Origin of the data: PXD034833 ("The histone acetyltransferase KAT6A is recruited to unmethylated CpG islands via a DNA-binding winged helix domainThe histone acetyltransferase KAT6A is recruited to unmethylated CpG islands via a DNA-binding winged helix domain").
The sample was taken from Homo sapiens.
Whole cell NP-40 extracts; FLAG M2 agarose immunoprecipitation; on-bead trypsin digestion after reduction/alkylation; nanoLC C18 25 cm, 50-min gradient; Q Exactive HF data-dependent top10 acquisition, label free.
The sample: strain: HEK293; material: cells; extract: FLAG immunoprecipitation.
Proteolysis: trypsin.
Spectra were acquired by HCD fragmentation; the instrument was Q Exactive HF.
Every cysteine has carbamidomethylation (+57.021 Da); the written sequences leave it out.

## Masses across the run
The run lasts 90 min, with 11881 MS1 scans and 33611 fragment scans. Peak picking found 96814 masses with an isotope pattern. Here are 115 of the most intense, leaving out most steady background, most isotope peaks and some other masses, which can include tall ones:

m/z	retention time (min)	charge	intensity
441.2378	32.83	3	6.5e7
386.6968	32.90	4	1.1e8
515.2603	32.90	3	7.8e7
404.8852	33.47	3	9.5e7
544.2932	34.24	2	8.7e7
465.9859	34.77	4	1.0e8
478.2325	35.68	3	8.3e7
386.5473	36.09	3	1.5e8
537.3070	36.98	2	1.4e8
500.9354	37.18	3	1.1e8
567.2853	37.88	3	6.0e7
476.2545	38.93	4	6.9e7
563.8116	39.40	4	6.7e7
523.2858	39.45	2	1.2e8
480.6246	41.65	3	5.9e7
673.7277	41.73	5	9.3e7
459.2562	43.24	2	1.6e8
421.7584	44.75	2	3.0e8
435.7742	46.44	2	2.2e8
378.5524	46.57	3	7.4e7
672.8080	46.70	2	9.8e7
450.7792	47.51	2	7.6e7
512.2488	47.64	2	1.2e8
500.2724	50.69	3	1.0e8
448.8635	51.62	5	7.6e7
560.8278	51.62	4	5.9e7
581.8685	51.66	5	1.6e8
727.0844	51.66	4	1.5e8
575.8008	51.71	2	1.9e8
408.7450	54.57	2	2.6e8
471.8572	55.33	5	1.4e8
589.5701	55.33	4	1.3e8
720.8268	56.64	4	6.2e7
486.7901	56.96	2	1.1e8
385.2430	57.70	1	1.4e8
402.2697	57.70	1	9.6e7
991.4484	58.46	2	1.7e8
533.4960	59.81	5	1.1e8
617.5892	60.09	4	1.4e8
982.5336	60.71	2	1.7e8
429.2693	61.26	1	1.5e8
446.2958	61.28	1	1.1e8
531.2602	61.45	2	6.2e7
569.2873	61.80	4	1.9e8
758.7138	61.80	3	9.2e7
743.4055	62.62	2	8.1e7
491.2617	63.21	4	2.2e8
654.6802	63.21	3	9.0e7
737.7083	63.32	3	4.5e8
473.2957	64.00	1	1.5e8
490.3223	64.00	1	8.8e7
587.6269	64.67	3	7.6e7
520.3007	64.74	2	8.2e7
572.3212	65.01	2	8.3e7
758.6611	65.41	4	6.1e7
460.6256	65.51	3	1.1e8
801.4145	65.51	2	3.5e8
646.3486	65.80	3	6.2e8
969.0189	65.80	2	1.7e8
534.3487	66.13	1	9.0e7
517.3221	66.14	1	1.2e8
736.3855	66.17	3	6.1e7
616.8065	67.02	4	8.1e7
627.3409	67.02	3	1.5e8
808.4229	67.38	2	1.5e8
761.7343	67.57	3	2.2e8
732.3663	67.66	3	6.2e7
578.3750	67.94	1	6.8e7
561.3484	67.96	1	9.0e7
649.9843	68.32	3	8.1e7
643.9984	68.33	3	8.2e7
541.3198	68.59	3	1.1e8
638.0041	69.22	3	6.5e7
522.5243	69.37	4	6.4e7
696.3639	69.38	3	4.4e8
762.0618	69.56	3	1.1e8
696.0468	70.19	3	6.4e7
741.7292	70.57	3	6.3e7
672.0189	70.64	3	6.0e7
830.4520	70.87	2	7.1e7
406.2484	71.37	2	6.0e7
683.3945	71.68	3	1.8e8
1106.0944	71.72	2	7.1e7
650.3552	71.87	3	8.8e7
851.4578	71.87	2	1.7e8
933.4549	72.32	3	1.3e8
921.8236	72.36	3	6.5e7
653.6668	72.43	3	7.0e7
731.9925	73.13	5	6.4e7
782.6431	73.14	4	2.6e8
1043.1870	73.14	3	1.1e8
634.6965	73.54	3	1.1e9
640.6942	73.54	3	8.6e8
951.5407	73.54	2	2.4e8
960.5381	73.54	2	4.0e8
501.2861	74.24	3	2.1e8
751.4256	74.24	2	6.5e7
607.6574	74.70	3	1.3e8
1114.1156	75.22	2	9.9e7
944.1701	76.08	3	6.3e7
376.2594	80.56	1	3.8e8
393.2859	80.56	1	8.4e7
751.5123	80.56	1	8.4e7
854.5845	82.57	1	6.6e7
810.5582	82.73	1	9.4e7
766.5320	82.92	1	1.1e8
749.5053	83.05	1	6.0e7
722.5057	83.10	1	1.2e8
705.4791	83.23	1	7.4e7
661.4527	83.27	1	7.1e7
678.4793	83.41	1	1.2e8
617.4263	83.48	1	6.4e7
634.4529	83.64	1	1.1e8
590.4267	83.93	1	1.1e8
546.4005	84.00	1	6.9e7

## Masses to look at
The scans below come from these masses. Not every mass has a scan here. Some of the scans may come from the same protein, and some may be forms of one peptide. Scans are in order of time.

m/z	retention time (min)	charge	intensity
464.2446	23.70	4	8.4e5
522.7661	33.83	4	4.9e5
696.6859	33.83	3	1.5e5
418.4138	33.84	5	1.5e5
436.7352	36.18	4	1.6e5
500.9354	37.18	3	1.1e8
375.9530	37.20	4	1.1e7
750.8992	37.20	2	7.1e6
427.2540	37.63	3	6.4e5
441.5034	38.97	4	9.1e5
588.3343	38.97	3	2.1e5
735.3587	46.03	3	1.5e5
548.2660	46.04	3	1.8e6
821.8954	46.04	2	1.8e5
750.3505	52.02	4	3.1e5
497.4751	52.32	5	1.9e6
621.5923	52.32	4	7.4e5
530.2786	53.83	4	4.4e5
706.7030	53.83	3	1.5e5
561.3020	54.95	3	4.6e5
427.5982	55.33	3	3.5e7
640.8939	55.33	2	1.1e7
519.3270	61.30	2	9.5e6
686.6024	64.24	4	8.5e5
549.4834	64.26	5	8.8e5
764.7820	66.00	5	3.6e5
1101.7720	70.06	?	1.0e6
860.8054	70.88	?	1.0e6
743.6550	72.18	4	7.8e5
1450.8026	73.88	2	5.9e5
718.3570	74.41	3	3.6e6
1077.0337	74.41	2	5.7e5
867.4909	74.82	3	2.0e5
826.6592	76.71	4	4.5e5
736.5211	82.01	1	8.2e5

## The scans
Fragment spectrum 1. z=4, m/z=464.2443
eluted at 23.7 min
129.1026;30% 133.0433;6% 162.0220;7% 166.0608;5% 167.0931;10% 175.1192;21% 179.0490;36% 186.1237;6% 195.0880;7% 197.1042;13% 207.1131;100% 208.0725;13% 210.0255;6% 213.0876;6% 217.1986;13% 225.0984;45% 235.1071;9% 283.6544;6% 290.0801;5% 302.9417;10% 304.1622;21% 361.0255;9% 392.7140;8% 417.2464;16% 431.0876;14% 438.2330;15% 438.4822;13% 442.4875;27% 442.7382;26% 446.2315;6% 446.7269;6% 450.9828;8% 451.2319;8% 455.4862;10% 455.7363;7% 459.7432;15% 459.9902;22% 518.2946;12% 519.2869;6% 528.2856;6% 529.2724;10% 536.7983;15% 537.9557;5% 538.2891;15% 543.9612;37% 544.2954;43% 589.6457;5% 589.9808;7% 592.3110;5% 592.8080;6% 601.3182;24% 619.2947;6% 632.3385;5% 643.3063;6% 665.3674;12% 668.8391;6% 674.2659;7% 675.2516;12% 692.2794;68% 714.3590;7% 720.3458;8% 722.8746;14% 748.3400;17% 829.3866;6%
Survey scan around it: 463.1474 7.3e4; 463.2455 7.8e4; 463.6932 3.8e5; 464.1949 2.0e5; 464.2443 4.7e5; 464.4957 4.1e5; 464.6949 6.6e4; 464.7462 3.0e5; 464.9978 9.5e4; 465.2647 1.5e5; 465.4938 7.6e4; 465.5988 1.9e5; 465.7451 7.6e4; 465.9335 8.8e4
Assigned peaks: 175.1192 y1 +R | 304.1622 y2 +E | 417.2464 y3 +L | 518.2946 y4 +T | 632.3385 y5 +N | 536.7983 y9²⁺ | 601.3182 y10²⁺ +E | 665.3674 y11²⁺ +K | 722.8746 y12²⁺ +D | 543.9612 y14³⁺ +GK | 589.6457 y15³⁺ +H | 442.4875 y15⁴⁺ | 225.0984 b2 +SH | 668.8391 b12²⁺ | 446.2315 b12³⁺ | 528.2856 y9-NH3²⁺ | 592.3110 y10-H2O²⁺ | 592.8080 y10-NH3²⁺ | 197.1042 a2 | 459.7432 prec-H2O⁴⁺ | 459.9902 prec-NH3⁴⁺ | 442.7382 y15⁴⁺ M+1 | 544.2954 y14³⁺ M+1 | 589.9808 y15³⁺ M+1
Likeliest peptide: SHGKDKENRGINTLER (prob. 99%)
Source protein: Kinesin-like protein KIF11 (KIF11, P52732)

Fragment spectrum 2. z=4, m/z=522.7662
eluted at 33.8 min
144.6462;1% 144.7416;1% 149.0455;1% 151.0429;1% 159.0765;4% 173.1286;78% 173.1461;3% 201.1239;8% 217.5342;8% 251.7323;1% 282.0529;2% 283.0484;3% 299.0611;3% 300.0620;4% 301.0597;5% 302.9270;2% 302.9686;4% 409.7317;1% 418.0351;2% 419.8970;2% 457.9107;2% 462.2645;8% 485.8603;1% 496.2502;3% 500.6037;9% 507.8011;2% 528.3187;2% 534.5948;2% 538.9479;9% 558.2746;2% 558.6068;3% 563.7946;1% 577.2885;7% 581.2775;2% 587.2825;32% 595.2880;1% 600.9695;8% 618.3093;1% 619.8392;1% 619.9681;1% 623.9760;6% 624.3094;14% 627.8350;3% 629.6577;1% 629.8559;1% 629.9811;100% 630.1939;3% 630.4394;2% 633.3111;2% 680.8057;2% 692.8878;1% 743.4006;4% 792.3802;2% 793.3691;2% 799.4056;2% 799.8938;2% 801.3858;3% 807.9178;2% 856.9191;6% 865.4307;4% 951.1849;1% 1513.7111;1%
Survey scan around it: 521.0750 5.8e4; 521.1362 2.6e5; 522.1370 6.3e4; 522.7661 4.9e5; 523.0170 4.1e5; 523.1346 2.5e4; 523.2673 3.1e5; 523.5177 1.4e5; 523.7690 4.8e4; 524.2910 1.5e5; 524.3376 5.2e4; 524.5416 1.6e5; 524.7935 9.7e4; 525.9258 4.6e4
Assigned peaks: 528.3187 y4 | 507.8011 y8²⁺ | 692.8878 y11²⁺ +LQE | 462.2645 y11³⁺ | 500.6037 y12³⁺ +D | 807.9178 y13²⁺ +D | 538.9479 y13³⁺ | 865.4307 y14²⁺ +D | 577.2885 y14³⁺ | 600.9695 y15³⁺ +A | 629.9811 y16³⁺ +S | 201.1239 b2 +SI | 627.8350 y10-NH3²⁺ | 799.4056 y13-NH3²⁺ | 856.9191 y14-NH3²⁺ | 173.1286 a2 | 159.0765 int SA
Likeliest peptide: SISADDDLQESSRRPQRK (prob. 90%)
Source protein: Negative elongation factor E (NELFE, P18615)

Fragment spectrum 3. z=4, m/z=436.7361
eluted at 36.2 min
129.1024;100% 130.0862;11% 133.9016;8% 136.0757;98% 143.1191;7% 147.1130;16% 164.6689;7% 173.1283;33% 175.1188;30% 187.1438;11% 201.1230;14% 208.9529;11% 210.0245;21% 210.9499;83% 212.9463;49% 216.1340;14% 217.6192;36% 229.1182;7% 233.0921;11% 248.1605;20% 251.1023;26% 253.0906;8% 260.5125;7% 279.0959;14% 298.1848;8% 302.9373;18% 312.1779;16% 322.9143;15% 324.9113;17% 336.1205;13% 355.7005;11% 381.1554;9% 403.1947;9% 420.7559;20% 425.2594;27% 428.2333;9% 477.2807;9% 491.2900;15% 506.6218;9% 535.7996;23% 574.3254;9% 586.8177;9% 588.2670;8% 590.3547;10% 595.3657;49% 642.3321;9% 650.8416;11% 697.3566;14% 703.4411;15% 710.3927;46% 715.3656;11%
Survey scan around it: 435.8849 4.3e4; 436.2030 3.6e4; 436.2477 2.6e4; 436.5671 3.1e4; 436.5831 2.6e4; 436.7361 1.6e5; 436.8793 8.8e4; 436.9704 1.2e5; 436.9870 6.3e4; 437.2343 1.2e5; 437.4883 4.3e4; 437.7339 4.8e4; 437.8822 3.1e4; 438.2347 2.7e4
Assigned peaks: 175.1188 y1 +R | 491.2900 y4 +TKS | 590.3547 y5 +V | 703.4411 y6 +L | 420.7559 y7²⁺ +H | 535.7996 y9²⁺ +TE | 650.8416 y11²⁺ +ET | 715.3656 y12²⁺ +E | 216.1340 b2 +SK | 642.3321 y11-NH3²⁺
Likeliest peptide: SKVEETTEHLVTKSR (prob. 90%)
Source protein: Kinesin-like protein KIF11 (KIF11, P52732)

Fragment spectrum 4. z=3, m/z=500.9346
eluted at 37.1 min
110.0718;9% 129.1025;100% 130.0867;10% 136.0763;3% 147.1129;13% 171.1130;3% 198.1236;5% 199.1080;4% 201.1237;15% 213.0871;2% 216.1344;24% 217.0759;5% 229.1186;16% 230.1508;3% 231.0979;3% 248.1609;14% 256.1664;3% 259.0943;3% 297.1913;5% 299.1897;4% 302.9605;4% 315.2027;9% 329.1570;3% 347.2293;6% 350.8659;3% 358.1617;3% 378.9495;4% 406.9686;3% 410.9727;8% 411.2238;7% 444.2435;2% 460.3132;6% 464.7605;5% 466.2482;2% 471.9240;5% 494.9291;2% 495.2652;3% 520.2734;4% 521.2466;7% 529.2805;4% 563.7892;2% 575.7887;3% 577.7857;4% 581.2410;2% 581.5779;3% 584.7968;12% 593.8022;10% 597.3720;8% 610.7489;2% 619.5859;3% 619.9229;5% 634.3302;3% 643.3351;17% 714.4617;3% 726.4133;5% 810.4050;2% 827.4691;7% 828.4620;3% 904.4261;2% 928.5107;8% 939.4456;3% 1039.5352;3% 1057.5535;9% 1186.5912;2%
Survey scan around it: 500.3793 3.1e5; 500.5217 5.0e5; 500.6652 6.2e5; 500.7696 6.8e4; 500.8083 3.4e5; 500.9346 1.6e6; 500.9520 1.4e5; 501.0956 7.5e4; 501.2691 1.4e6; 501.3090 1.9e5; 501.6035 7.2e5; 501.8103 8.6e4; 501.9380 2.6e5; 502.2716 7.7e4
Against scan 3, this peptide measures about 243.13 Da lighter. Recurring here: scan 3's b2. Shifted by that mass, divided by the ion's charge: that scan's y4 to 248.1609 (y2 here), y5 to 347.2293 (y3 here), y6 to 460.3132 (y4 here), y7²⁺ to 299.1897 (y5²⁺ here), y11²⁺ to 529.2805 (y9²⁺ here).
Assigned peaks: 147.1129 y1 +K | 248.1609 y2 +T | 347.2293 y3 +V | 460.3132 y4 +L | 597.3720 y5 +H | 299.1897 y5²⁺ | 726.4133 y6 +E | 827.4691 y7 +T | 928.5107 y8 +T | 464.7605 y8²⁺ | 1057.5535 y9 +E | 529.2805 y9²⁺ | 1186.5912 y10 +E | 593.8022 y10²⁺ | 643.3351 y11²⁺ +V | 471.9240 y12³⁺ +K | 216.1344 b2 +SK | 315.2027 b3 +V | 444.2435 b4 +E | 904.4261 b8 | 521.2466 b9²⁺ +H | 577.7857 b10²⁺ +L | 129.1025 y1-H2O | 130.0867 y1-NH3 | 230.1508 y2-H2O | 1039.5352 y9-H2O | 520.2734 y9-H2O²⁺ | 584.7968 y10-H2O²⁺ | 634.3302 y11-H2O²⁺ | 198.1236 b2-H2O | 199.1080 b2-NH3 | 297.1913 b3-H2O | 329.1570 b6-NH3²⁺ | 494.9291 prec-H2O³⁺ | 201.1237 int VT | 213.0871 int ET-H2O | 229.1186 int VE | 231.0979 int ET | 259.0943 int EE | 358.1617 int VEE | 110.0718 imm H | 495.2652 prec-H2O³⁺ M+1
Likeliest peptide: SKVEETTEHLVTK (prob. 99%)
Source protein: Kinesin-like protein KIF11 (KIF11, P52732)

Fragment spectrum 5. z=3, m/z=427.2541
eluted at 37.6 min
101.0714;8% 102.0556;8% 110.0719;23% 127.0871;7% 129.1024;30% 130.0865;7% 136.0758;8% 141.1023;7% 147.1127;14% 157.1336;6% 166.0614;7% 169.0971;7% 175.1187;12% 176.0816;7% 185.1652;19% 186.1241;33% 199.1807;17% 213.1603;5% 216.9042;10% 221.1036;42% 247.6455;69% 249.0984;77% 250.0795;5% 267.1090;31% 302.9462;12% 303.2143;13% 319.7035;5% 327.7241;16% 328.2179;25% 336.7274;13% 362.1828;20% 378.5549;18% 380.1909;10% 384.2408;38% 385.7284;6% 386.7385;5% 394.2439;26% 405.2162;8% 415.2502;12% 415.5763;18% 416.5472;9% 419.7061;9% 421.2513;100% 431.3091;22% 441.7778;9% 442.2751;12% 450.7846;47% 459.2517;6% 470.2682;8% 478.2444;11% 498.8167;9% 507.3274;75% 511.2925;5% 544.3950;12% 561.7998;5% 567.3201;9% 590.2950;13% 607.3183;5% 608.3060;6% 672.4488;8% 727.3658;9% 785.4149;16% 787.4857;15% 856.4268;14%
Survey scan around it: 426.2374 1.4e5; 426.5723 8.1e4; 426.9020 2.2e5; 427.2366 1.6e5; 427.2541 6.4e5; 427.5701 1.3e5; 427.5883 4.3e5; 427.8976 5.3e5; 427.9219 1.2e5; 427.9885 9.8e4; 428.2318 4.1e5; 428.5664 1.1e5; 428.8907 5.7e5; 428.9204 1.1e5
Assigned peaks: 147.1127 y1 +K | 303.2143 y2 +R | 431.3091 y3 +K | 544.3950 y4 +L | 672.4488 y5 +Q | 336.7274 y5²⁺ | 787.4857 y6 +D | 394.2439 y6²⁺ | 450.7846 y7²⁺ +L | 507.3274 y8²⁺ +L | 384.2408 y9³⁺ +H | 267.1090 b2 +EH | 380.1909 b3 +L | 608.3060 b5 +LD | 567.3201 b9²⁺ | 129.1024 y1-H2O | 130.0865 y1-NH3 | 328.2179 y5-NH3²⁺ | 385.7284 y6-NH3²⁺ | 441.7778 y7-H2O²⁺ | 442.2751 y7-NH3²⁺ | 498.8167 y8-NH3²⁺ | 249.0984 b2-H2O | 362.1828 b3-H2O | 590.2950 b5-H2O | 102.0556 a1 | 421.2513 prec-H2O³⁺ | 101.0714 imm Q | 110.0719 imm H
Likeliest peptide: EHLLDQLKRK (prob. 99%)
Source protein: Kinesin-like protein KIF11 (KIF11, P52732)

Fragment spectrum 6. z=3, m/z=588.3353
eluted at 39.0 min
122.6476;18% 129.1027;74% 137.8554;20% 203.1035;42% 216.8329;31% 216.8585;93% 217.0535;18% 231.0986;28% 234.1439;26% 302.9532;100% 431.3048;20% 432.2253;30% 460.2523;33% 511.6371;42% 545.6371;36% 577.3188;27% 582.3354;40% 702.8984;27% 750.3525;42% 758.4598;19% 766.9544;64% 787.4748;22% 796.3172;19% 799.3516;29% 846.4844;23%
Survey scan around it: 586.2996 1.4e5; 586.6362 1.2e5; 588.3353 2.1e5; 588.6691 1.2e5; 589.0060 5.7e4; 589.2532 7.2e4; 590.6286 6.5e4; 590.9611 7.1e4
Against scan 5, the neutral mass is about 483.24 Da heavier. Shared peaks include that scan's y3 and y6. Shifted by that mass: scan 5's b2 to 750.3525 (b6 here).
Assigned peaks: 431.3048 y3 +KRK | 787.4748 y6 +DQL | 766.9544 y12²⁺ | 511.6371 y12³⁺ | 231.0986 b2 +TE | 750.3525 b6 | 432.2253 b7²⁺ +L | 129.1027 y1-H2O | 203.1035 a2 | 582.3354 prec-H2O³⁺
Likeliest peptide: TEPREHLLDQLKRK (prob. 90%)
Source protein: Kinesin-like protein KIF11 (KIF11, P52732)

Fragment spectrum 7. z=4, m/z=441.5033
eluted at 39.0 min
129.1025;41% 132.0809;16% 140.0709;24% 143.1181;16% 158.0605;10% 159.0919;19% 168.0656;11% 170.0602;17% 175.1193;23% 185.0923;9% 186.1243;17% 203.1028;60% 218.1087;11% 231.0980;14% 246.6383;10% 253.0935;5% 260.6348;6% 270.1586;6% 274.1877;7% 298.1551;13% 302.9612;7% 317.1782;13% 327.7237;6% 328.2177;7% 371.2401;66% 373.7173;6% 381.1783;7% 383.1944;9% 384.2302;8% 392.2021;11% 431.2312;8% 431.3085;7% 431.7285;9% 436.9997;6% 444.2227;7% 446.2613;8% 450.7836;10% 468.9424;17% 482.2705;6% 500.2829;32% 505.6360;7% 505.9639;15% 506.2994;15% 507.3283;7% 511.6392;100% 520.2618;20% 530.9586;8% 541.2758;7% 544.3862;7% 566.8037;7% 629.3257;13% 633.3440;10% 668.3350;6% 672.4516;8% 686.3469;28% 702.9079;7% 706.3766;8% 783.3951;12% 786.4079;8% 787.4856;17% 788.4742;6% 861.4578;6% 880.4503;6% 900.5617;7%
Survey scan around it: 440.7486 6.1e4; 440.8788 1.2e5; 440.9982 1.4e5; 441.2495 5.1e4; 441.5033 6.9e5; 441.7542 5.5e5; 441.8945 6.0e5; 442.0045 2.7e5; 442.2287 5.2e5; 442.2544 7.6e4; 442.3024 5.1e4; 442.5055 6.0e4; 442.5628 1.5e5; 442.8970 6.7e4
Same neutral mass as scan 6, at another charge and at about the same time. Shared peaks include scan 6's b2, y3, y6 and y12³⁺.
Assigned peaks: 431.3085 y3 +KRK | 544.3862 y4 +L | 672.4516 y5 +Q | 787.4856 y6 +D | 900.5617 y7 +L | 450.7836 y7²⁺ | 507.3283 y8²⁺ +L | 511.6392 y12³⁺ | 231.0980 b2 +TE | 129.1025 y1-H2O | 328.2177 y5-NH3²⁺ | 203.1028 a2 | 436.9997 prec-H2O⁴⁺ | 520.2618 int PREH | 633.3440 int PREHL
Likeliest peptide: TEPREHLLDQLKRK (prob. 99%)
Source protein: Kinesin-like protein KIF11 (KIF11, P52732)
Likely also present: WKEPPGEEPVR [z=3] - 175.1193 y1 | 274.1877 y2 | 371.2401 y3 | 444.2227 b3 | 500.2829 y4 | 541.2758 b4 | 629.3257 y5 | 686.3469 y6 | 783.3951 y7 | 880.4503 y8

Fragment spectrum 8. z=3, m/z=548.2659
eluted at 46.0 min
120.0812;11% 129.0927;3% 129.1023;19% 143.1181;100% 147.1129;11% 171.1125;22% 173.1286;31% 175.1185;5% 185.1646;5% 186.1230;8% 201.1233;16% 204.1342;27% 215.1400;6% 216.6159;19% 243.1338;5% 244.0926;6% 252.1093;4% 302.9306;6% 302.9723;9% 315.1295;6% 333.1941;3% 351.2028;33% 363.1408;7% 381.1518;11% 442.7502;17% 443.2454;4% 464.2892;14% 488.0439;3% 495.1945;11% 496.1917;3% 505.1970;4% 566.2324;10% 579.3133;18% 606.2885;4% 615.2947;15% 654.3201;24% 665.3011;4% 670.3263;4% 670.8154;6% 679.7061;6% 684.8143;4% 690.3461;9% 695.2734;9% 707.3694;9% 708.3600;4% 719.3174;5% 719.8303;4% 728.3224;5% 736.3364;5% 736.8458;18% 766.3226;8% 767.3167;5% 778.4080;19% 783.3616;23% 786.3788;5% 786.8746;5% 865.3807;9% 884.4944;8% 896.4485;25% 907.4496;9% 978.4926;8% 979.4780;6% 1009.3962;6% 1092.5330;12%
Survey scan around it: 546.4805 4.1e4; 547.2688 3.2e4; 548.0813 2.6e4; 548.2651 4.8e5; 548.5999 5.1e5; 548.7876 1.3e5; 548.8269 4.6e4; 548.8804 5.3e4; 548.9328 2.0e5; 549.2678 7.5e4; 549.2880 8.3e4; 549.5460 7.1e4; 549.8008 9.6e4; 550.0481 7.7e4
Assigned peaks: 147.1129 y1 +K | 204.1342 y2 +G | 351.2028 y3 +F | 464.2892 y4 +I | 579.3133 y5 +D | 707.3694 y6 +Q | 778.4080 y7 +A | 907.4496 y8 +E | 978.4926 y9 +A | 1092.5330 y10 +N | 615.2947 y11²⁺ +H | 736.8458 y13²⁺ +DQ | 786.3788 y14²⁺ +V | 171.1125 b2 +AV | 665.3011 b6 | 736.3364 b7 +A | 865.3807 b8 +E | 129.1023 y1-H2O | 186.1230 y2-H2O | 333.1941 y3-H2O | 690.3461 y6-NH3 | 606.2885 y11-H2O²⁺ | 670.3263 y12-H2O²⁺ | 670.8154 y12-NH3²⁺ | 728.3224 y13-NH3²⁺ | 719.3174 b7-NH3 | 143.1181 a2 | 244.0926 int DQ | 252.1093 int HN | 315.1295 int NAE | 381.1518 int DQH | 495.1945 int DQHN | 120.0812 imm F | 786.8746 y14²⁺ M+1
Likeliest peptide: AVDQHNAEAQDIFGK (prob. 99%)
Source protein: Kinesin-like protein KIF11 (KIF11, P52732)

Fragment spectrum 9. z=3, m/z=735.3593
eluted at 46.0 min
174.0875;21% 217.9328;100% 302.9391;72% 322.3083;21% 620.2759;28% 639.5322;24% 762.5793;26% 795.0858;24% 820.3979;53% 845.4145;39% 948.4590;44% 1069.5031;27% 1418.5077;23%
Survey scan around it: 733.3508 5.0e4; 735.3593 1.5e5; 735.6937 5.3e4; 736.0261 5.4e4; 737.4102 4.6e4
Assigned peaks: 620.2759 y5 | 820.3979 y7 +TV | 948.4590 y8 +Q | 845.4145 b8 | 174.0875 a2
Likeliest peptide: NSSDAKLEPTNVQTVTCSPR (prob. 60%)
Source protein: Cell division control protein 6 homolog (CDC6, Q99741), if the peptide is right

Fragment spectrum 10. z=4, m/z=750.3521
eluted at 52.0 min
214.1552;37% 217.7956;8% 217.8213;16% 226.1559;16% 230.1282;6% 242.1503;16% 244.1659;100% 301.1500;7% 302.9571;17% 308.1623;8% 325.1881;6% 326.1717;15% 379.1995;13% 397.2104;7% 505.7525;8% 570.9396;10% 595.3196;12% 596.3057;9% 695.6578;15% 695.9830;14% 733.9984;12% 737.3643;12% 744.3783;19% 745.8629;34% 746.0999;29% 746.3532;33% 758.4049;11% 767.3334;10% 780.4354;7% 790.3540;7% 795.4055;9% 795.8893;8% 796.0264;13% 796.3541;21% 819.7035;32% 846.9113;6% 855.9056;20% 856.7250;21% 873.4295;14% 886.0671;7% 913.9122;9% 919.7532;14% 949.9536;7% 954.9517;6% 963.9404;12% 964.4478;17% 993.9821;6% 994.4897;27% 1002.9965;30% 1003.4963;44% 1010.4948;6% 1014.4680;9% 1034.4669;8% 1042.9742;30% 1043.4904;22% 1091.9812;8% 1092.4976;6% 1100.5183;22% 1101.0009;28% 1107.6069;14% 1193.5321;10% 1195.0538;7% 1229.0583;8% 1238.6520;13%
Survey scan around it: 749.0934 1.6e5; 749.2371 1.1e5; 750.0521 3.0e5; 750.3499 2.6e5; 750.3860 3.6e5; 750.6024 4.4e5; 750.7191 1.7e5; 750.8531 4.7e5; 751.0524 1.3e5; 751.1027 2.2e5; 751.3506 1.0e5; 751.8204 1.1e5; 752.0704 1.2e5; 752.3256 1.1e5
Assigned peaks: 855.9056 y13²⁺ | 570.9396 y13³⁺ | 963.9404 y15²⁺ +TD | 1014.4680 y16²⁺ +T | 1042.9742 y17²⁺ +G | 695.6578 y17³⁺ | 733.9984 y18³⁺ +D | 1193.5321 y19²⁺ +W | 796.0264 y19³⁺ | 1229.0583 y20²⁺ +A | 819.7035 y20³⁺ | 886.0671 y22³⁺ +AQ | 919.7532 y23³⁺ +T | 242.1503 b2 +QI | 1034.4669 y17-NH3²⁺ | 1091.9812 y18-NH3²⁺ | 325.1881 b3-H2O | 326.1717 b3-NH3 | 397.2104 b4-NH3 | 595.3196 b6-H2O | 596.3057 b6-NH3 | 214.1552 a2 | 746.0999 prec-NH3⁴⁺ | 301.1500 int TAQ | 746.3532 prec-NH3⁴⁺ M+1 | 796.3541 y19³⁺ M+1 | 964.4478 y15²⁺ M+1
Likeliest peptide: QITAQAWDGTTDYQVEETSREREER (prob. 90%)
Source protein: 17S U2 SnRNP complex component HTATSF1 (HTATSF1, O43719)

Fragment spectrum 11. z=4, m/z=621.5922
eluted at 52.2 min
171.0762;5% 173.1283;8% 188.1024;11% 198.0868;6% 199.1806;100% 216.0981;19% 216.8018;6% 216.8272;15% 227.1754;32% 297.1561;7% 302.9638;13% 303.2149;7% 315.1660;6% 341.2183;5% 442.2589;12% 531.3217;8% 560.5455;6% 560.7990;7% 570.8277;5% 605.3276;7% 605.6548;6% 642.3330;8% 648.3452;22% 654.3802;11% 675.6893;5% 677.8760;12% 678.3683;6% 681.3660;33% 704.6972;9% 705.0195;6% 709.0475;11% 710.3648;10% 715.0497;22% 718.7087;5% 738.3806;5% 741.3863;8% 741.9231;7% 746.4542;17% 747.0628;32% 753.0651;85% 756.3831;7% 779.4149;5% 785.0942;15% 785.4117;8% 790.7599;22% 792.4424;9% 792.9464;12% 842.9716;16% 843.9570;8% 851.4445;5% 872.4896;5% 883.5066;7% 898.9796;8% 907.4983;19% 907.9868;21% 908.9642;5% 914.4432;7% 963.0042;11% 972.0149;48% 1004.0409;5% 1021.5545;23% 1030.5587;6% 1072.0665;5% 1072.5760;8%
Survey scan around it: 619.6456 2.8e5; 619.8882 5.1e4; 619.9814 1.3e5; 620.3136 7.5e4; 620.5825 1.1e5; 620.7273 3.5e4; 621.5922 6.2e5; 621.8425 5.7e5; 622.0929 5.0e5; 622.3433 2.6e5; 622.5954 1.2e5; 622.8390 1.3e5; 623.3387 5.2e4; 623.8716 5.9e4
Assigned peaks: 303.2149 y2 +RK | 531.3217 y4 +LD | 746.4542 y6 +SK | 883.5066 y7 +H | 570.8277 y10²⁺ +SGL | 677.8760 y12²⁺ +DV | 741.9231 y13²⁺ +K | 792.4424 y14²⁺ +T | 842.9716 y15²⁺ +T | 907.4983 y16²⁺ +E | 605.3276 y16³⁺ | 972.0149 y17²⁺ +E | 648.3452 y17³⁺ | 1021.5545 y18²⁺ +V | 681.3660 y18³⁺ | 1072.0665 y19²⁺ +T | 715.0497 y19³⁺ | 753.0651 y20³⁺ +N | 790.7599 y21³⁺ +L | 227.1754 b2 +LL | 341.2183 b3 +N | 898.9796 y16-NH3²⁺ | 963.0042 y17-H2O²⁺ | 199.1806 a2 | 188.1024 int NT-CO | 198.0868 int NT-H2O | 216.0981 int NT | 297.1561 int NTV-H2O | 315.1660 int NTV | 792.9464 y14²⁺ M+1 | 1072.5760 y19²⁺ M+1
Likeliest peptide: LLNTVEETTKDVSGLHSKLDRK (prob. 99%)
Source protein: Kinesin-like protein KIF11 (KIF11, P52732)

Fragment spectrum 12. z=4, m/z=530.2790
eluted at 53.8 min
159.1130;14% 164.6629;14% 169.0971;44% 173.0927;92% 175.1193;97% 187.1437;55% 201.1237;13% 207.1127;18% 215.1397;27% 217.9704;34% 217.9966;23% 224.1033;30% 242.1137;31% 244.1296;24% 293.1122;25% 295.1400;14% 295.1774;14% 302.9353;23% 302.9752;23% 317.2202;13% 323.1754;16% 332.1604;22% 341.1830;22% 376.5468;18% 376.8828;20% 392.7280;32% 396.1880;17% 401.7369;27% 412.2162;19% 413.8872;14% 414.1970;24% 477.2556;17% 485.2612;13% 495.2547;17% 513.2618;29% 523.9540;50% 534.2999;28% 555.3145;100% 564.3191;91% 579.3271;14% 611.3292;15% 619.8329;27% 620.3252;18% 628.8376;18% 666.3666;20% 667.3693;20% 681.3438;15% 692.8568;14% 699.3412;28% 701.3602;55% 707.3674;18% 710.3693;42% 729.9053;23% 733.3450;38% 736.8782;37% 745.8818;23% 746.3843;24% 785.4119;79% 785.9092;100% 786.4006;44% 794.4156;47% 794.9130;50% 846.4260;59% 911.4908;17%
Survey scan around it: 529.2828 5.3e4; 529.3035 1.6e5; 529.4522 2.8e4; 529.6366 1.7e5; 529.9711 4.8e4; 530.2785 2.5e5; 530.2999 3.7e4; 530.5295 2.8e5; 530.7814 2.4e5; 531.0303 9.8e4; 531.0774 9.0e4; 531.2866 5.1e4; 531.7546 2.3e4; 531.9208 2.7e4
Assigned peaks: 175.1193 y1 +R | 401.7369 y6²⁺ | 564.3191 y9²⁺ +PLD | 376.5468 y9³⁺ | 628.8376 y10²⁺ +E | 710.3693 y11²⁺ +Y | 745.8818 y12²⁺ +A | 794.4156 y13²⁺ +P | 173.0927 b2 +TA | 244.1296 b3 +A | 392.7280 y6-H2O²⁺ | 555.3145 y9-H2O²⁺ | 619.8329 y10-H2O²⁺ | 620.3252 y10-NH3²⁺ | 701.3602 y11-H2O²⁺ | 736.8782 y12-H2O²⁺ | 785.4119 y13-H2O²⁺ | 785.9092 y13-NH3²⁺ | 414.1970 b5-H2O | 513.2618 b6-H2O | 169.0971 int PA | 201.1237 int SL | 293.1122 int YE | 332.1604 int PAY | 376.8828 y9³⁺ M+1 | 746.3843 y12²⁺ M+1 | 794.9130 y13²⁺ M+1
Likeliest peptide: TAATSVPAYEPLDSLDRRR (prob. 99%)
Source protein: RNA-binding protein 15 (RBM15, Q96T37)

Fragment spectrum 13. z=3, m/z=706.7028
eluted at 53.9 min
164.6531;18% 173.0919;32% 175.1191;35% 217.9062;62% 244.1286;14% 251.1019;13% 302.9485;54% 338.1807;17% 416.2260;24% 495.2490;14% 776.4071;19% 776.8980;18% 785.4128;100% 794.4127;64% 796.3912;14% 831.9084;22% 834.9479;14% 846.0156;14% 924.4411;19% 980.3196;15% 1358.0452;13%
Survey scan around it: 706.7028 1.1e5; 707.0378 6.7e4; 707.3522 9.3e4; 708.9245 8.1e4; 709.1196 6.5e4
Same neutral mass as scan 12, at another charge and at about the same time. Shared peaks include that scan's b2, b3, y1 and y13²⁺.
Assigned peaks: 175.1191 y1 +R | 794.4127 y13²⁺ | 173.0919 b2 +TA | 244.1286 b3 +A | 785.4128 y13-H2O²⁺ | 834.9479 y14-H2O²⁺
Likeliest peptide: TAATSVPAYEPLDSLDRRR (prob. 60%)
Source protein: RNA-binding protein 15 (RBM15, Q96T37), if the peptide is right

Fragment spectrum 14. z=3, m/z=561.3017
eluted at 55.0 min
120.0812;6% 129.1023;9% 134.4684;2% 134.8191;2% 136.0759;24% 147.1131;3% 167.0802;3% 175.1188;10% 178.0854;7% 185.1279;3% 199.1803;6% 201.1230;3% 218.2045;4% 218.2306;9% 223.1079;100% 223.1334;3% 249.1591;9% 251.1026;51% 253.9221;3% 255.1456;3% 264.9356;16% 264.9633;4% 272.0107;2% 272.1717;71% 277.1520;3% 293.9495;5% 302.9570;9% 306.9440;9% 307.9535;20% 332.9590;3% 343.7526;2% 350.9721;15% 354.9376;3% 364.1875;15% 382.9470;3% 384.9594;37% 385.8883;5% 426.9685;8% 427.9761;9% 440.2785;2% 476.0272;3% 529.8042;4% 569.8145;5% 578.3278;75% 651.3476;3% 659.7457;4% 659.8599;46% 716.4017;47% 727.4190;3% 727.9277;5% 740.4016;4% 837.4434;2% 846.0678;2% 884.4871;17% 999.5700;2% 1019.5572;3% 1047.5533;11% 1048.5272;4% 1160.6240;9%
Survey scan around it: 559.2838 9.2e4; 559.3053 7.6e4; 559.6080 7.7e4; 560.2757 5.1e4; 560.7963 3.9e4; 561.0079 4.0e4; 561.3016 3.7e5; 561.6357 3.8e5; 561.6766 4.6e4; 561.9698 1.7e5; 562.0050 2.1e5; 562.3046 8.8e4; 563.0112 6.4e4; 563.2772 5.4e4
Assigned peaks: 175.1188 y1 +R | 272.1717 y2 +P | 529.8042 y9²⁺ | 578.3278 y10²⁺ +P | 659.8599 y11²⁺ +Y | 716.4017 y12²⁺ +L | 251.1026 b2 +SY | 364.1875 b3 +L | 255.1456 y2-NH3 | 740.4016 y6-NH3 | 569.8145 y10-NH3²⁺ | 651.3476 y11-NH3²⁺ | 223.1079 a2 | 136.0759 imm Y
Likeliest peptide: SYLYPSTLVRTEPR (prob. 90%)
Source protein: Kinesin-like protein KIF11 (KIF11, P52732)

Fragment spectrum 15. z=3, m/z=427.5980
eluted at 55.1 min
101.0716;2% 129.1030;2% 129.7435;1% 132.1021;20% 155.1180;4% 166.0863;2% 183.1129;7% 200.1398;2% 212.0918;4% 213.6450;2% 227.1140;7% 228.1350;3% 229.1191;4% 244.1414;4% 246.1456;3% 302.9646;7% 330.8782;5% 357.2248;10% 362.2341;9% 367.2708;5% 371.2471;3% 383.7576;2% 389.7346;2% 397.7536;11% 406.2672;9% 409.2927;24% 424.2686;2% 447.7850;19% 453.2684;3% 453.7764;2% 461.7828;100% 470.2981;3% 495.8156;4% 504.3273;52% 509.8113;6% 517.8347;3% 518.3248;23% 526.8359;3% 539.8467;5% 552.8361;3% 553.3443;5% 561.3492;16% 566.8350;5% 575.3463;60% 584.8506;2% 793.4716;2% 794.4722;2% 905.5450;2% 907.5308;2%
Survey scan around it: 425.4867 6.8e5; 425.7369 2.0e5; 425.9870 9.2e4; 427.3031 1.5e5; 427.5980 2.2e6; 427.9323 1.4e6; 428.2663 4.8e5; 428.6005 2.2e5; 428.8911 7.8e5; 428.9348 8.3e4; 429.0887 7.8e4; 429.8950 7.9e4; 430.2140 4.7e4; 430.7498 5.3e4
Assigned peaks: 132.1021 y1 +L | 246.1456 y2 +N | 244.1414 b2 +SR | 357.2248 b3 +L | 362.2341 b6²⁺ +PLR | 397.7536 b7²⁺ +A | 461.7828 b8²⁺ +Q | 518.3248 b9²⁺ +I | 575.3463 b10²⁺ +N | 228.1350 y2-H2O | 229.1191 y2-NH3 | 907.5308 y8-NH3 | 227.1140 b2-NH3 | 453.2684 b8-NH3²⁺ | 509.8113 b9-NH3²⁺ | 566.8350 b10-NH3²⁺ | 101.0716 imm Q
Likeliest peptide: SRLPLRAQINL (prob. 99%)
Source protein: Kinesin-like protein KIF11 (KIF11, P52732)

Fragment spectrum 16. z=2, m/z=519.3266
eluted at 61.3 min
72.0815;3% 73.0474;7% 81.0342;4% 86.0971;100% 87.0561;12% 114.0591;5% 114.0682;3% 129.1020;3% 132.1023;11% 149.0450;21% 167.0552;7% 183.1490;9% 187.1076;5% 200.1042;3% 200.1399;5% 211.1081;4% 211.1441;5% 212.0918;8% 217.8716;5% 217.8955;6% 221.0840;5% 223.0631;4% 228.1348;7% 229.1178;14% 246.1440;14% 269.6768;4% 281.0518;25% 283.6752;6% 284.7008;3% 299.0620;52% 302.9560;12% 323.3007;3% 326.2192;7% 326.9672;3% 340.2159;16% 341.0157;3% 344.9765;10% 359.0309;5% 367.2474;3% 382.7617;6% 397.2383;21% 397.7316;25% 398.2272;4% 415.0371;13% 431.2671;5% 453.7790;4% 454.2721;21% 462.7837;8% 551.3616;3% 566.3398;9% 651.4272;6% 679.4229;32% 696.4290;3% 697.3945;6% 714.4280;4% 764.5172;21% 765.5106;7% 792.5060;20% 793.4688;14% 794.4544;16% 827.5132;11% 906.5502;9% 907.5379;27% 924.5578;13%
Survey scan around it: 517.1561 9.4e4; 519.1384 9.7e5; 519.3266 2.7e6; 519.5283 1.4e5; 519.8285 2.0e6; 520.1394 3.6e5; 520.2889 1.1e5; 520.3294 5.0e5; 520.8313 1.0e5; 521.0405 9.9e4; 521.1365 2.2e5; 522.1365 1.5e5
Compared with scan 15, the neutral mass is about 243.13 Da lighter. Shared peaks include scan 15's y1 and y2. Shifted by that mass, divided by the ion's charge: that scan's b8²⁺ to 340.2159 (b6²⁺ here), b10²⁺ to 453.7790 (b8²⁺ here).
Assigned peaks: 132.1023 y1 +L | 246.1440 y2 +N | 714.4280 y6 | 827.5132 y7 +L | 924.5578 y8 +P | 462.7837 y8²⁺ | 211.1441 b2 +LP | 551.3616 b5 +LRA | 679.4229 b6 +Q | 340.2159 b6²⁺ | 792.5060 b7 +I | 906.5502 b8 +N | 453.7790 b8²⁺ | 228.1348 y2-H2O | 229.1178 y2-NH3 | 697.3945 y6-NH3 | 907.5379 y8-NH3 | 454.2721 y8-NH3²⁺ | 183.1490 a2 | 651.4272 a6 | 764.5172 a7 | 200.1042 int AQ | 367.2474 int PLR | 566.3398 int PLRAQ | 86.0971 imm L/I | 87.0561 imm N
Likeliest peptide: LPLRAQINL (prob. 99%)
Source protein: Kinesin-like protein KIF11 (KIF11, P52732)

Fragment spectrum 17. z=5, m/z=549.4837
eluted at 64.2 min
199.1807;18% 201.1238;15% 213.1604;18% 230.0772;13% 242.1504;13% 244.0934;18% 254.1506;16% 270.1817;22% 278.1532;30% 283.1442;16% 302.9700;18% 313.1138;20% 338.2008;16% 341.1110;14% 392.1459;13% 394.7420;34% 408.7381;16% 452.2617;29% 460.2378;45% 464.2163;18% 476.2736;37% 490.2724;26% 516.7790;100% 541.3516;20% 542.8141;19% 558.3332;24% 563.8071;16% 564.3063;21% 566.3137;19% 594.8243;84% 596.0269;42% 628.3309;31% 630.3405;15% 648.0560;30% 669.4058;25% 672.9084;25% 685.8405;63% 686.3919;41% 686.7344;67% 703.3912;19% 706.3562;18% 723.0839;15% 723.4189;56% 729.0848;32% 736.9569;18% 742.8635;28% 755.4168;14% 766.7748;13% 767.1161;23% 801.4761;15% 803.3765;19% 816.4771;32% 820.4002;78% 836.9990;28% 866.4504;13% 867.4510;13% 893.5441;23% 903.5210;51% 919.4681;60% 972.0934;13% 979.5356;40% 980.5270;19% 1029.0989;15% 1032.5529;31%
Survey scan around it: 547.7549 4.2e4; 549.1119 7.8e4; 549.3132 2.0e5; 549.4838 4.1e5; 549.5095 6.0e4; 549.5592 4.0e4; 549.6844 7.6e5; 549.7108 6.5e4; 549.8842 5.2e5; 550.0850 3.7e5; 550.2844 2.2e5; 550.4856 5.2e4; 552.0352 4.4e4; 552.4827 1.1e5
Assigned peaks: 278.1532 y2 +MK | 464.2163 y4 +GE | 706.3562 y6 +NK | 820.4002 y7 +N | 919.4681 y8 +V | 460.2378 y8²⁺ | 1032.5529 y9 +I | 516.7790 y9²⁺ | 566.3137 y10²⁺ +V | 594.8243 y11²⁺ +G | 630.3405 y12²⁺ +A | 703.3912 b6 | 816.4771 b7 +L | 408.7381 b7²⁺ | 979.5356 b8 +Y | 490.2724 b8²⁺ | 563.8071 b9²⁺ +F | 628.3309 b10²⁺ +E | 685.8405 b11²⁺ +D | 742.8635 b12²⁺ +N | 803.3765 y7-NH3 | 213.1604 int VI | 230.0772 int DN | 270.1817 int GVI | 392.1459 int FED | 564.3063 b9²⁺ M+1
Likeliest peptide: RKDGVFLYFEDNAGVIVNNKGEMK (prob. 99%)
Source protein: Large ribosomal subunit protein uL14 (RPL23, P62829)

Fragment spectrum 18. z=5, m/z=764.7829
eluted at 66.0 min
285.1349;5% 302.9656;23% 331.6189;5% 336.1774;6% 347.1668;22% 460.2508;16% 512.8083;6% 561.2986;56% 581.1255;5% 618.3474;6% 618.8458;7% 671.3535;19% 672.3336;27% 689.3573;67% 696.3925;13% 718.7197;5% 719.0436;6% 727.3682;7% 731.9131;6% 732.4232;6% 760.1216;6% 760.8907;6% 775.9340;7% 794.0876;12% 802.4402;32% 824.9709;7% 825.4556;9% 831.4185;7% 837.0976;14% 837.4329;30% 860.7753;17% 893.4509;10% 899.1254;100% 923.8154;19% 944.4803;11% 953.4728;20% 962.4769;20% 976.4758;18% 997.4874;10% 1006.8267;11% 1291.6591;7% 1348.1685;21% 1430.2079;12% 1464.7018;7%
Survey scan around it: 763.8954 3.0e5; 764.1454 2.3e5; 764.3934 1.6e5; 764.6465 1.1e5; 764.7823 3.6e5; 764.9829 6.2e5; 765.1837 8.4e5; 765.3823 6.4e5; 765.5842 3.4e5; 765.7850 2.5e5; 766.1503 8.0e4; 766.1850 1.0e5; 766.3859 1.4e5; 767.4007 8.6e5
Assigned peaks: 347.1668 y3 +DGR | 460.2508 y4 +L | 561.2986 y5 +T | 689.3573 y6 +Q | 802.4402 y7 +I | 962.4769 y8 +C | 618.3474 b10²⁺ | 696.3925 b12²⁺ +GV | 731.9131 b13²⁺ +A | 718.7197 b19³⁺ | 794.0876 b21³⁺ +PE | 837.0976 b22³⁺ +E | 860.7753 b23³⁺ +A | 1348.1685 b24²⁺ +D | 899.1254 b24³⁺ | 953.4728 b25³⁺ +Y | 1006.8267 b26³⁺ +C | 672.3336 y6-NH3 | 336.1774 y6-H2O²⁺ | 618.8458 b10²⁺ M+1 | 837.4329 b22³⁺ M+1
Likeliest peptide: KLLLFDRHPDGVASVSFRDPEEADYCIQTLDGR (prob. 90%)
Source protein: 17S U2 SnRNP complex component HTATSF1 (HTATSF1, O43719)

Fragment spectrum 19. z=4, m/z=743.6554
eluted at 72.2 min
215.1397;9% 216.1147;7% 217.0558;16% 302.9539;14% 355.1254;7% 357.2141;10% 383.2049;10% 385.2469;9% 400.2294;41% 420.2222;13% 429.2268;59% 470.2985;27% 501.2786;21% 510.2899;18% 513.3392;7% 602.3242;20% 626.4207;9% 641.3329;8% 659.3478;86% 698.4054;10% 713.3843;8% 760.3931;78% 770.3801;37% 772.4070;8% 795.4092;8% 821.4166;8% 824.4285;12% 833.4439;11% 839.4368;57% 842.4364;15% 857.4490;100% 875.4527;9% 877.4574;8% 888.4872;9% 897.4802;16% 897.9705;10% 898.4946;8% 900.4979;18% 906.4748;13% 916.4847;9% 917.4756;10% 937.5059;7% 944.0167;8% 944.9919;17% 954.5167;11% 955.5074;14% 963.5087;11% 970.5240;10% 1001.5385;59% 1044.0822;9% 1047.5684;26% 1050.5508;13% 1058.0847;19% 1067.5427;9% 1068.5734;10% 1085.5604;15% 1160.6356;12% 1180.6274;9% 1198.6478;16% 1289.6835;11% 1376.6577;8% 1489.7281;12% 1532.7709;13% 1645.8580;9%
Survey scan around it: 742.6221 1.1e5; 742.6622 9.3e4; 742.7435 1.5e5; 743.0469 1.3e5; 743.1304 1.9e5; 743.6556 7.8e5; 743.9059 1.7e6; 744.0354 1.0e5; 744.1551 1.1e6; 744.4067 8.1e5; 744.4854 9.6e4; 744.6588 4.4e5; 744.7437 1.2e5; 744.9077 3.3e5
Assigned peaks: 400.2294 y3 +PQR | 501.2786 y4 +T | 602.3242 y5 +T | 659.3478 y6 +G | 760.3931 y7 +T | 857.4490 y8 +P | 429.2268 y8²⁺ | 970.5240 y9 +I | 1085.5604 y10 +D | 1198.6478 y11 +L | 906.4748 y16²⁺ | 385.2469 b4 | 513.3392 b5 +K | 626.4207 b6 +L | 900.4979 b8 +NC | 1047.5684 b9 +F | 1160.6356 b10 +L | 1289.6835 b11 +E | 1532.7709 b13 +QD | 1645.8580 b14 +L | 944.0167 b16²⁺ +KL | 1001.5385 b17²⁺ +D | 1058.0847 b18²⁺ +I | 383.2049 y3-NH3 | 641.3329 y6-H2O | 839.4368 y8-H2O | 420.2222 y8-H2O²⁺ | 1067.5427 y10-H2O | 1180.6274 y11-H2O | 833.4439 y15-NH3²⁺ | 897.4802 y16-H2O²⁺ | 897.9705 y16-NH3²⁺ | 954.5167 y17-NH3²⁺ | 215.1397 int LT | 357.2141 int DLK | 470.2985 int DLKL
Likeliest peptide: IGLTKLNCFLEQDLKLDIPTGTTPQR (prob. 99%)
Source protein: Kinesin-like protein KIF11 (KIF11, P52732)

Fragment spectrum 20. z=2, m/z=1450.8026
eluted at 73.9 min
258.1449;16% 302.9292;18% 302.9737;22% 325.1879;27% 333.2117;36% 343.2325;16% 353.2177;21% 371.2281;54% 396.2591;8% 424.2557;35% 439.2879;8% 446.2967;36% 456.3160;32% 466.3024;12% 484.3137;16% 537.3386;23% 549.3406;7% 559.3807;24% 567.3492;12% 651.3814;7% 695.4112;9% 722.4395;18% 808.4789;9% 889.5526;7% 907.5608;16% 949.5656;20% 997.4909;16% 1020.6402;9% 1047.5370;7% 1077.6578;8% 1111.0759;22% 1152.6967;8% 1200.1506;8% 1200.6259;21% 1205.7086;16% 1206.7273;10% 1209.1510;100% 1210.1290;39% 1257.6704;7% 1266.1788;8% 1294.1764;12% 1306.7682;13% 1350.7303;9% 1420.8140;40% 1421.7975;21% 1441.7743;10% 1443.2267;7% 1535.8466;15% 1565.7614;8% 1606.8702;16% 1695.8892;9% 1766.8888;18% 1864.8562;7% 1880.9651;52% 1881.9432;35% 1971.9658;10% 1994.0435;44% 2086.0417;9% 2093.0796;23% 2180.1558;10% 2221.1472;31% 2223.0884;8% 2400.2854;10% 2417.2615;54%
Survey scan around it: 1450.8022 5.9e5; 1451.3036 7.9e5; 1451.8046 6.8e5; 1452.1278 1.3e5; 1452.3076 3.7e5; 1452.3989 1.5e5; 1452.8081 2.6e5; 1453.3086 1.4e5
Assigned peaks: 333.2117 y3 +SVK | 446.2967 y4 +I | 559.3807 y5 +I | 722.4395 y6 +Y | 949.5656 y8 +NL | 1077.6578 y9 +K | 1205.7086 y11 +GA | 1306.7682 y12 +T | 1420.8140 y13 +N | 1535.8466 y14 +D | 1606.8702 y15 +A | 1766.8888 y16 +C | 1880.9651 y17 +N | 1994.0435 y18 +I | 2093.0796 y19 +V | 2221.1472 y21 +GA | 1111.0759 y21²⁺ | 2417.2615 y23 +PV | 1209.1510 y23²⁺ | 1294.1764 y25²⁺ +GL | 1350.7303 y26²⁺ +L | 371.2281 b4 | 484.3137 b5 +L | 808.4789 b9 | 907.5608 b10 +V | 1020.6402 b11 +I | 1695.8892 b17 | 2400.2854 y23-NH3 | 1200.1506 y23-H2O²⁺ | 1200.6259 y23-NH3²⁺ | 353.2177 b4-H2O | 466.3024 b5-H2O | 889.5526 b10-H2O | 343.2325 a4 | 456.3160 a5 | 1441.7743 prec-H2O²⁺ | 258.1449 int SLG | 325.1879 int PVGA | 424.2557 int PVGAV | 537.3386 int PVGAVI
Likeliest peptide: ISLGLPVGAVINCADNTGAKNLYIISVK (prob. 99%)
Source protein: Large ribosomal subunit protein uL14 (RPL23, P62829)

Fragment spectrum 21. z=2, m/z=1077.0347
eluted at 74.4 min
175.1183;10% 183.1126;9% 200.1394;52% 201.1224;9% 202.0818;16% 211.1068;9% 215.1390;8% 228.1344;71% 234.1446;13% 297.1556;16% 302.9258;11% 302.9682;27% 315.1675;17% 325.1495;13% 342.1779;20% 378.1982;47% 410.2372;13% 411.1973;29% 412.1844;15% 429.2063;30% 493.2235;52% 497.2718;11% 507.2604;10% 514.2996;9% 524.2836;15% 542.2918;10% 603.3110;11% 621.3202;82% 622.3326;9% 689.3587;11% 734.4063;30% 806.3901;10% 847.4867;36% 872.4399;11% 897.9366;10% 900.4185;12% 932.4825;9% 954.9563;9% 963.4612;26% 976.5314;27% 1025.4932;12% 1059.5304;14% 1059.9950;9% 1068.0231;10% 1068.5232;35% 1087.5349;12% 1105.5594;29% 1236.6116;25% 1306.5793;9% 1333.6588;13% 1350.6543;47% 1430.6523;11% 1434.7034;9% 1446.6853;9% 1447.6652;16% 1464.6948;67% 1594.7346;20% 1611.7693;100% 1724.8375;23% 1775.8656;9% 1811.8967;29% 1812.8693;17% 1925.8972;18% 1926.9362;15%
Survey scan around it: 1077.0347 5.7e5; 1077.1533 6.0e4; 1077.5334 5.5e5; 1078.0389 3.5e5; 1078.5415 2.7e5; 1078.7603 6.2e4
Assigned peaks: 234.1446 y2 +SK | 378.1982 y4 +GS | 493.2235 y5 +D | 621.3202 y6 +K | 734.4063 y7 +I | 847.4867 y8 +L | 976.5314 y9 +E | 1105.5594 y10 +E | 1236.6116 y11 +M | 1350.6543 y12 +N | 1464.6948 y13 +N | 1611.7693 y14 +F | 806.3901 y14²⁺ | 1724.8375 y15 +L | 1811.8967 y16 +S | 1925.8972 y17 +N | 963.4612 y17²⁺ | 228.1344 b2 +NL | 342.1779 b3 +N | 429.2063 b4 +S | 542.2918 b5 +L | 689.3587 b6 +F | 1306.5793 b11 | 1775.8656 b15 | 603.3110 y6-H2O | 1446.6853 y13-H2O | 1447.6652 y13-NH3 | 1594.7346 y14-NH3 | 897.9366 y16-NH3²⁺ | 954.9563 y17-NH3²⁺ | 211.1068 b2-NH3 | 325.1495 b3-NH3 | 411.1973 b4-H2O | 412.1844 b4-NH3 | 524.2836 b5-H2O | 900.4185 b8-NH3 | 200.1394 a2 | 514.2996 a5 | 1068.0231 prec-H2O²⁺ | 1068.5232 prec-NH3²⁺ | 183.1126 int SL-H2O | 201.1224 int SL | 202.0818 int NS | 297.1556 int LNS-H2O | 315.1675 int LNS
Likeliest peptide: NLNSLFNNMEELIKDGSSK (prob. 99%)
Source protein: Kinesin-like protein KIF11 (KIF11, P52732)

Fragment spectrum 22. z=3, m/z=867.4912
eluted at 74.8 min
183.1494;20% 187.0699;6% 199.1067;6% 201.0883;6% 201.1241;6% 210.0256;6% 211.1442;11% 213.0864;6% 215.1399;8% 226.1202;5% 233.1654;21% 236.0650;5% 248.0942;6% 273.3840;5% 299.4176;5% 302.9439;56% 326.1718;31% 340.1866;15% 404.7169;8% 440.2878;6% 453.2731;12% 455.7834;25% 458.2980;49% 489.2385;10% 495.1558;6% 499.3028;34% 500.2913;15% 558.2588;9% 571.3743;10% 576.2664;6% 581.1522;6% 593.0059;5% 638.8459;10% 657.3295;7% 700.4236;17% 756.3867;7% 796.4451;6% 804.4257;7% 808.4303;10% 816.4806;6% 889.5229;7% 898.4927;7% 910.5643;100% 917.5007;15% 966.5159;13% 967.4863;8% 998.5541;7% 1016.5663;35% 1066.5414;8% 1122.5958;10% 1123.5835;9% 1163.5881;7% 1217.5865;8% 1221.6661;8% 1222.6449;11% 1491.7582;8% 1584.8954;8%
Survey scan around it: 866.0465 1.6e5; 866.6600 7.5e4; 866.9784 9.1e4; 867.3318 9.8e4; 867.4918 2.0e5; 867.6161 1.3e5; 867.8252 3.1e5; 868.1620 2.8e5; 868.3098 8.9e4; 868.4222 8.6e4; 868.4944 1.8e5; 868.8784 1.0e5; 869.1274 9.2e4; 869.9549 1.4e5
Assigned peaks: 458.2980 y4 | 571.3743 y5 +I | 700.4236 y6 +E | 910.5643 y8 +PI | 455.7834 y8²⁺ | 1584.8954 y14 | 201.1241 b2 +IS | 917.5007 b8 | 1016.5663 b9 +V | 440.2878 y4-H2O | 998.5541 b9-H2O | 326.1718 int PLD | 340.1866 int PIE | 453.2731 int PIEI | 576.2664 int PLDYS
Likeliest peptide: ISKQLAEFVPLDYSVPIEIPTIK (prob. 90%)
Source protein: Large ribosomal subunit protein mL65 (MRPS30, Q9NP92)

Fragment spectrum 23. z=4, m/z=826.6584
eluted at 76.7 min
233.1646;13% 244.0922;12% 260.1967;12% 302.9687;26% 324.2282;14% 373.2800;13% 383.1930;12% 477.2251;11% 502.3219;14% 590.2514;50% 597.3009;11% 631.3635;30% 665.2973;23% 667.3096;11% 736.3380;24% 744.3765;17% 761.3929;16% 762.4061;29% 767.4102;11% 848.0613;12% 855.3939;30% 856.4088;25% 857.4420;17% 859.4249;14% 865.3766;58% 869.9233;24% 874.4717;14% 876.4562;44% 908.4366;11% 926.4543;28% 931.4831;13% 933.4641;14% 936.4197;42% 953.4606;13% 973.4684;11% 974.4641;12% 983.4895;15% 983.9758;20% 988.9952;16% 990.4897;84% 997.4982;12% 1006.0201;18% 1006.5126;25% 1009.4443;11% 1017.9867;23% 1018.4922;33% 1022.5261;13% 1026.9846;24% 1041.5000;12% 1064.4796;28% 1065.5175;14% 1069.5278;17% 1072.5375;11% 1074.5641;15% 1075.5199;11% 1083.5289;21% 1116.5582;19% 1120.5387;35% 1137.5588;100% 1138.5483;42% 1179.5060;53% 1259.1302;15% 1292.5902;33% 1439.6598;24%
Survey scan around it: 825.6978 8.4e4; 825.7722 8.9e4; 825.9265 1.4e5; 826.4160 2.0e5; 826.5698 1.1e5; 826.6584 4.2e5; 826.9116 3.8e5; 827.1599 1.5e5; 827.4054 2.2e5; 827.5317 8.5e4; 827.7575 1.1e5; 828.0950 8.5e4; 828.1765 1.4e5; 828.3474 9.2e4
Assigned peaks: 260.1967 y2 +IK | 373.2800 y3 +L | 502.3219 y4 +E | 631.3635 y5 +E | 762.4061 y6 +M | 876.4562 y7 +N | 990.4897 y8 +N | 1137.5588 y9 +F | 1006.0201 y17²⁺ | 1006.5126 y26³⁺ | 665.2973 b6 | 736.3380 b7 +A | 865.3766 b8 +E | 936.4197 b9 +A | 1064.4796 b10 +Q | 1179.5060 b11 +D | 590.2514 b11²⁺ | 1292.5902 b12 +I | 1439.6598 b13 +F | 869.9233 b16²⁺ +GKN | 926.4543 b17²⁺ +L | 983.4895 b18²⁺ +N | 1026.9846 b19²⁺ +S | 1083.5289 b20²⁺ +L | 859.4249 y7-NH3 | 973.4684 y8-NH3 | 1120.5387 y9-NH3 | 997.4982 y17-NH3²⁺ | 974.4641 b18-H2O²⁺ | 1017.9867 b19-H2O²⁺ | 1018.4922 b19-NH3²⁺ | 244.0922 int DQ
Likeliest peptide: AVDQHNAEAQDIFGKNLNSLFNNMEELIK with an M+1 precursor (prob. 99%)
Source protein: Kinesin-like protein KIF11 (KIF11, P52732)

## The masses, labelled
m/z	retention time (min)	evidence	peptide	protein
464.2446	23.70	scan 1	SHGKDKENRGINTLER	KIF11
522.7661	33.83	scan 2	SISADDDLQESSRRPQRK	NELFE
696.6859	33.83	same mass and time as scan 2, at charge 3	SISADDDLQESSRRPQRK	NELFE
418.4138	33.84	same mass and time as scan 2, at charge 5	SISADDDLQESSRRPQRK	NELFE
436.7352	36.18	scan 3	SKVEETTEHLVTKSR	KIF11
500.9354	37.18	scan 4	SKVEETTEHLVTK	KIF11
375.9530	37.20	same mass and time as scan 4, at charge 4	SKVEETTEHLVTK	KIF11
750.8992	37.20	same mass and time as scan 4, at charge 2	SKVEETTEHLVTK	KIF11
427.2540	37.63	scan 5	EHLLDQLKRK	KIF11
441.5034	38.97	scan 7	TEPREHLLDQLKRK	KIF11
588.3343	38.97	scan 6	TEPREHLLDQLKRK	KIF11
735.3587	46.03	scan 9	NSSDAKLEPTNVQTVTCSPR (uncertain)	CDC6, if the peptide is right
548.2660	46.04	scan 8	AVDQHNAEAQDIFGK	KIF11
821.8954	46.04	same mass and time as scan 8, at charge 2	AVDQHNAEAQDIFGK	KIF11
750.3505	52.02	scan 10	QITAQAWDGTTDYQVEETSREREER	HTATSF1
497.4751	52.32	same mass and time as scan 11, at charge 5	LLNTVEETTKDVSGLHSKLDRK	KIF11
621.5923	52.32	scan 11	LLNTVEETTKDVSGLHSKLDRK	KIF11
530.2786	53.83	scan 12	TAATSVPAYEPLDSLDRRR	RBM15
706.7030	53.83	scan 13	TAATSVPAYEPLDSLDRRR (uncertain)	RBM15, if the peptide is right
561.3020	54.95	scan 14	SYLYPSTLVRTEPR	KIF11
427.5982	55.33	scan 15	SRLPLRAQINL	KIF11
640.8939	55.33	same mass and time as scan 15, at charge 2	SRLPLRAQINL	KIF11
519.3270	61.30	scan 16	LPLRAQINL	KIF11
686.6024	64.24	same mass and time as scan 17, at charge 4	RKDGVFLYFEDNAGVIVNNKGEMK	RPL23
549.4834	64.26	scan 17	RKDGVFLYFEDNAGVIVNNKGEMK	RPL23
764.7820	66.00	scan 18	KLLLFDRHPDGVASVSFRDPEEADYCIQTLDGR	HTATSF1
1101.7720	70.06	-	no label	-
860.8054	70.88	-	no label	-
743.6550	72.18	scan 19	IGLTKLNCFLEQDLKLDIPTGTTPQR	KIF11
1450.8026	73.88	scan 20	ISLGLPVGAVINCADNTGAKNLYIISVK	RPL23
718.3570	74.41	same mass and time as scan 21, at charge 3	NLNSLFNNMEELIKDGSSK	KIF11
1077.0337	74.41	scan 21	NLNSLFNNMEELIKDGSSK	KIF11
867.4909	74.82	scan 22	ISKQLAEFVPLDYSVPIEIPTIK	MRPS30
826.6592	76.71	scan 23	AVDQHNAEAQDIFGKNLNSLFNNMEELIK with an M+1 precursor	KIF11
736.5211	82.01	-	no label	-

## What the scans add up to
- Scans 1, 3, 4, 5, 6, 7, 8, 11, 14, 15, 16, 19, 21 and 23: 13 peptides of Kinesin-like protein KIF11 (KIF11, P52732). These scans cover residues 499-520, 522-555, 904-929, 931-954 and 1017-1056 of its 1056 residues.
- Scans 10 and 18: 2 peptides of 17S U2 SnRNP complex component HTATSF1 (HTATSF1, O43719). These scans cover residues 303-335 and 341-365 of its 755 residues.
- Scans 17 and 20: 2 peptides of Large ribosomal subunit protein uL14 (RPL23, P62829). These scans cover residues 16-43 and 90-113 of its 140 residues.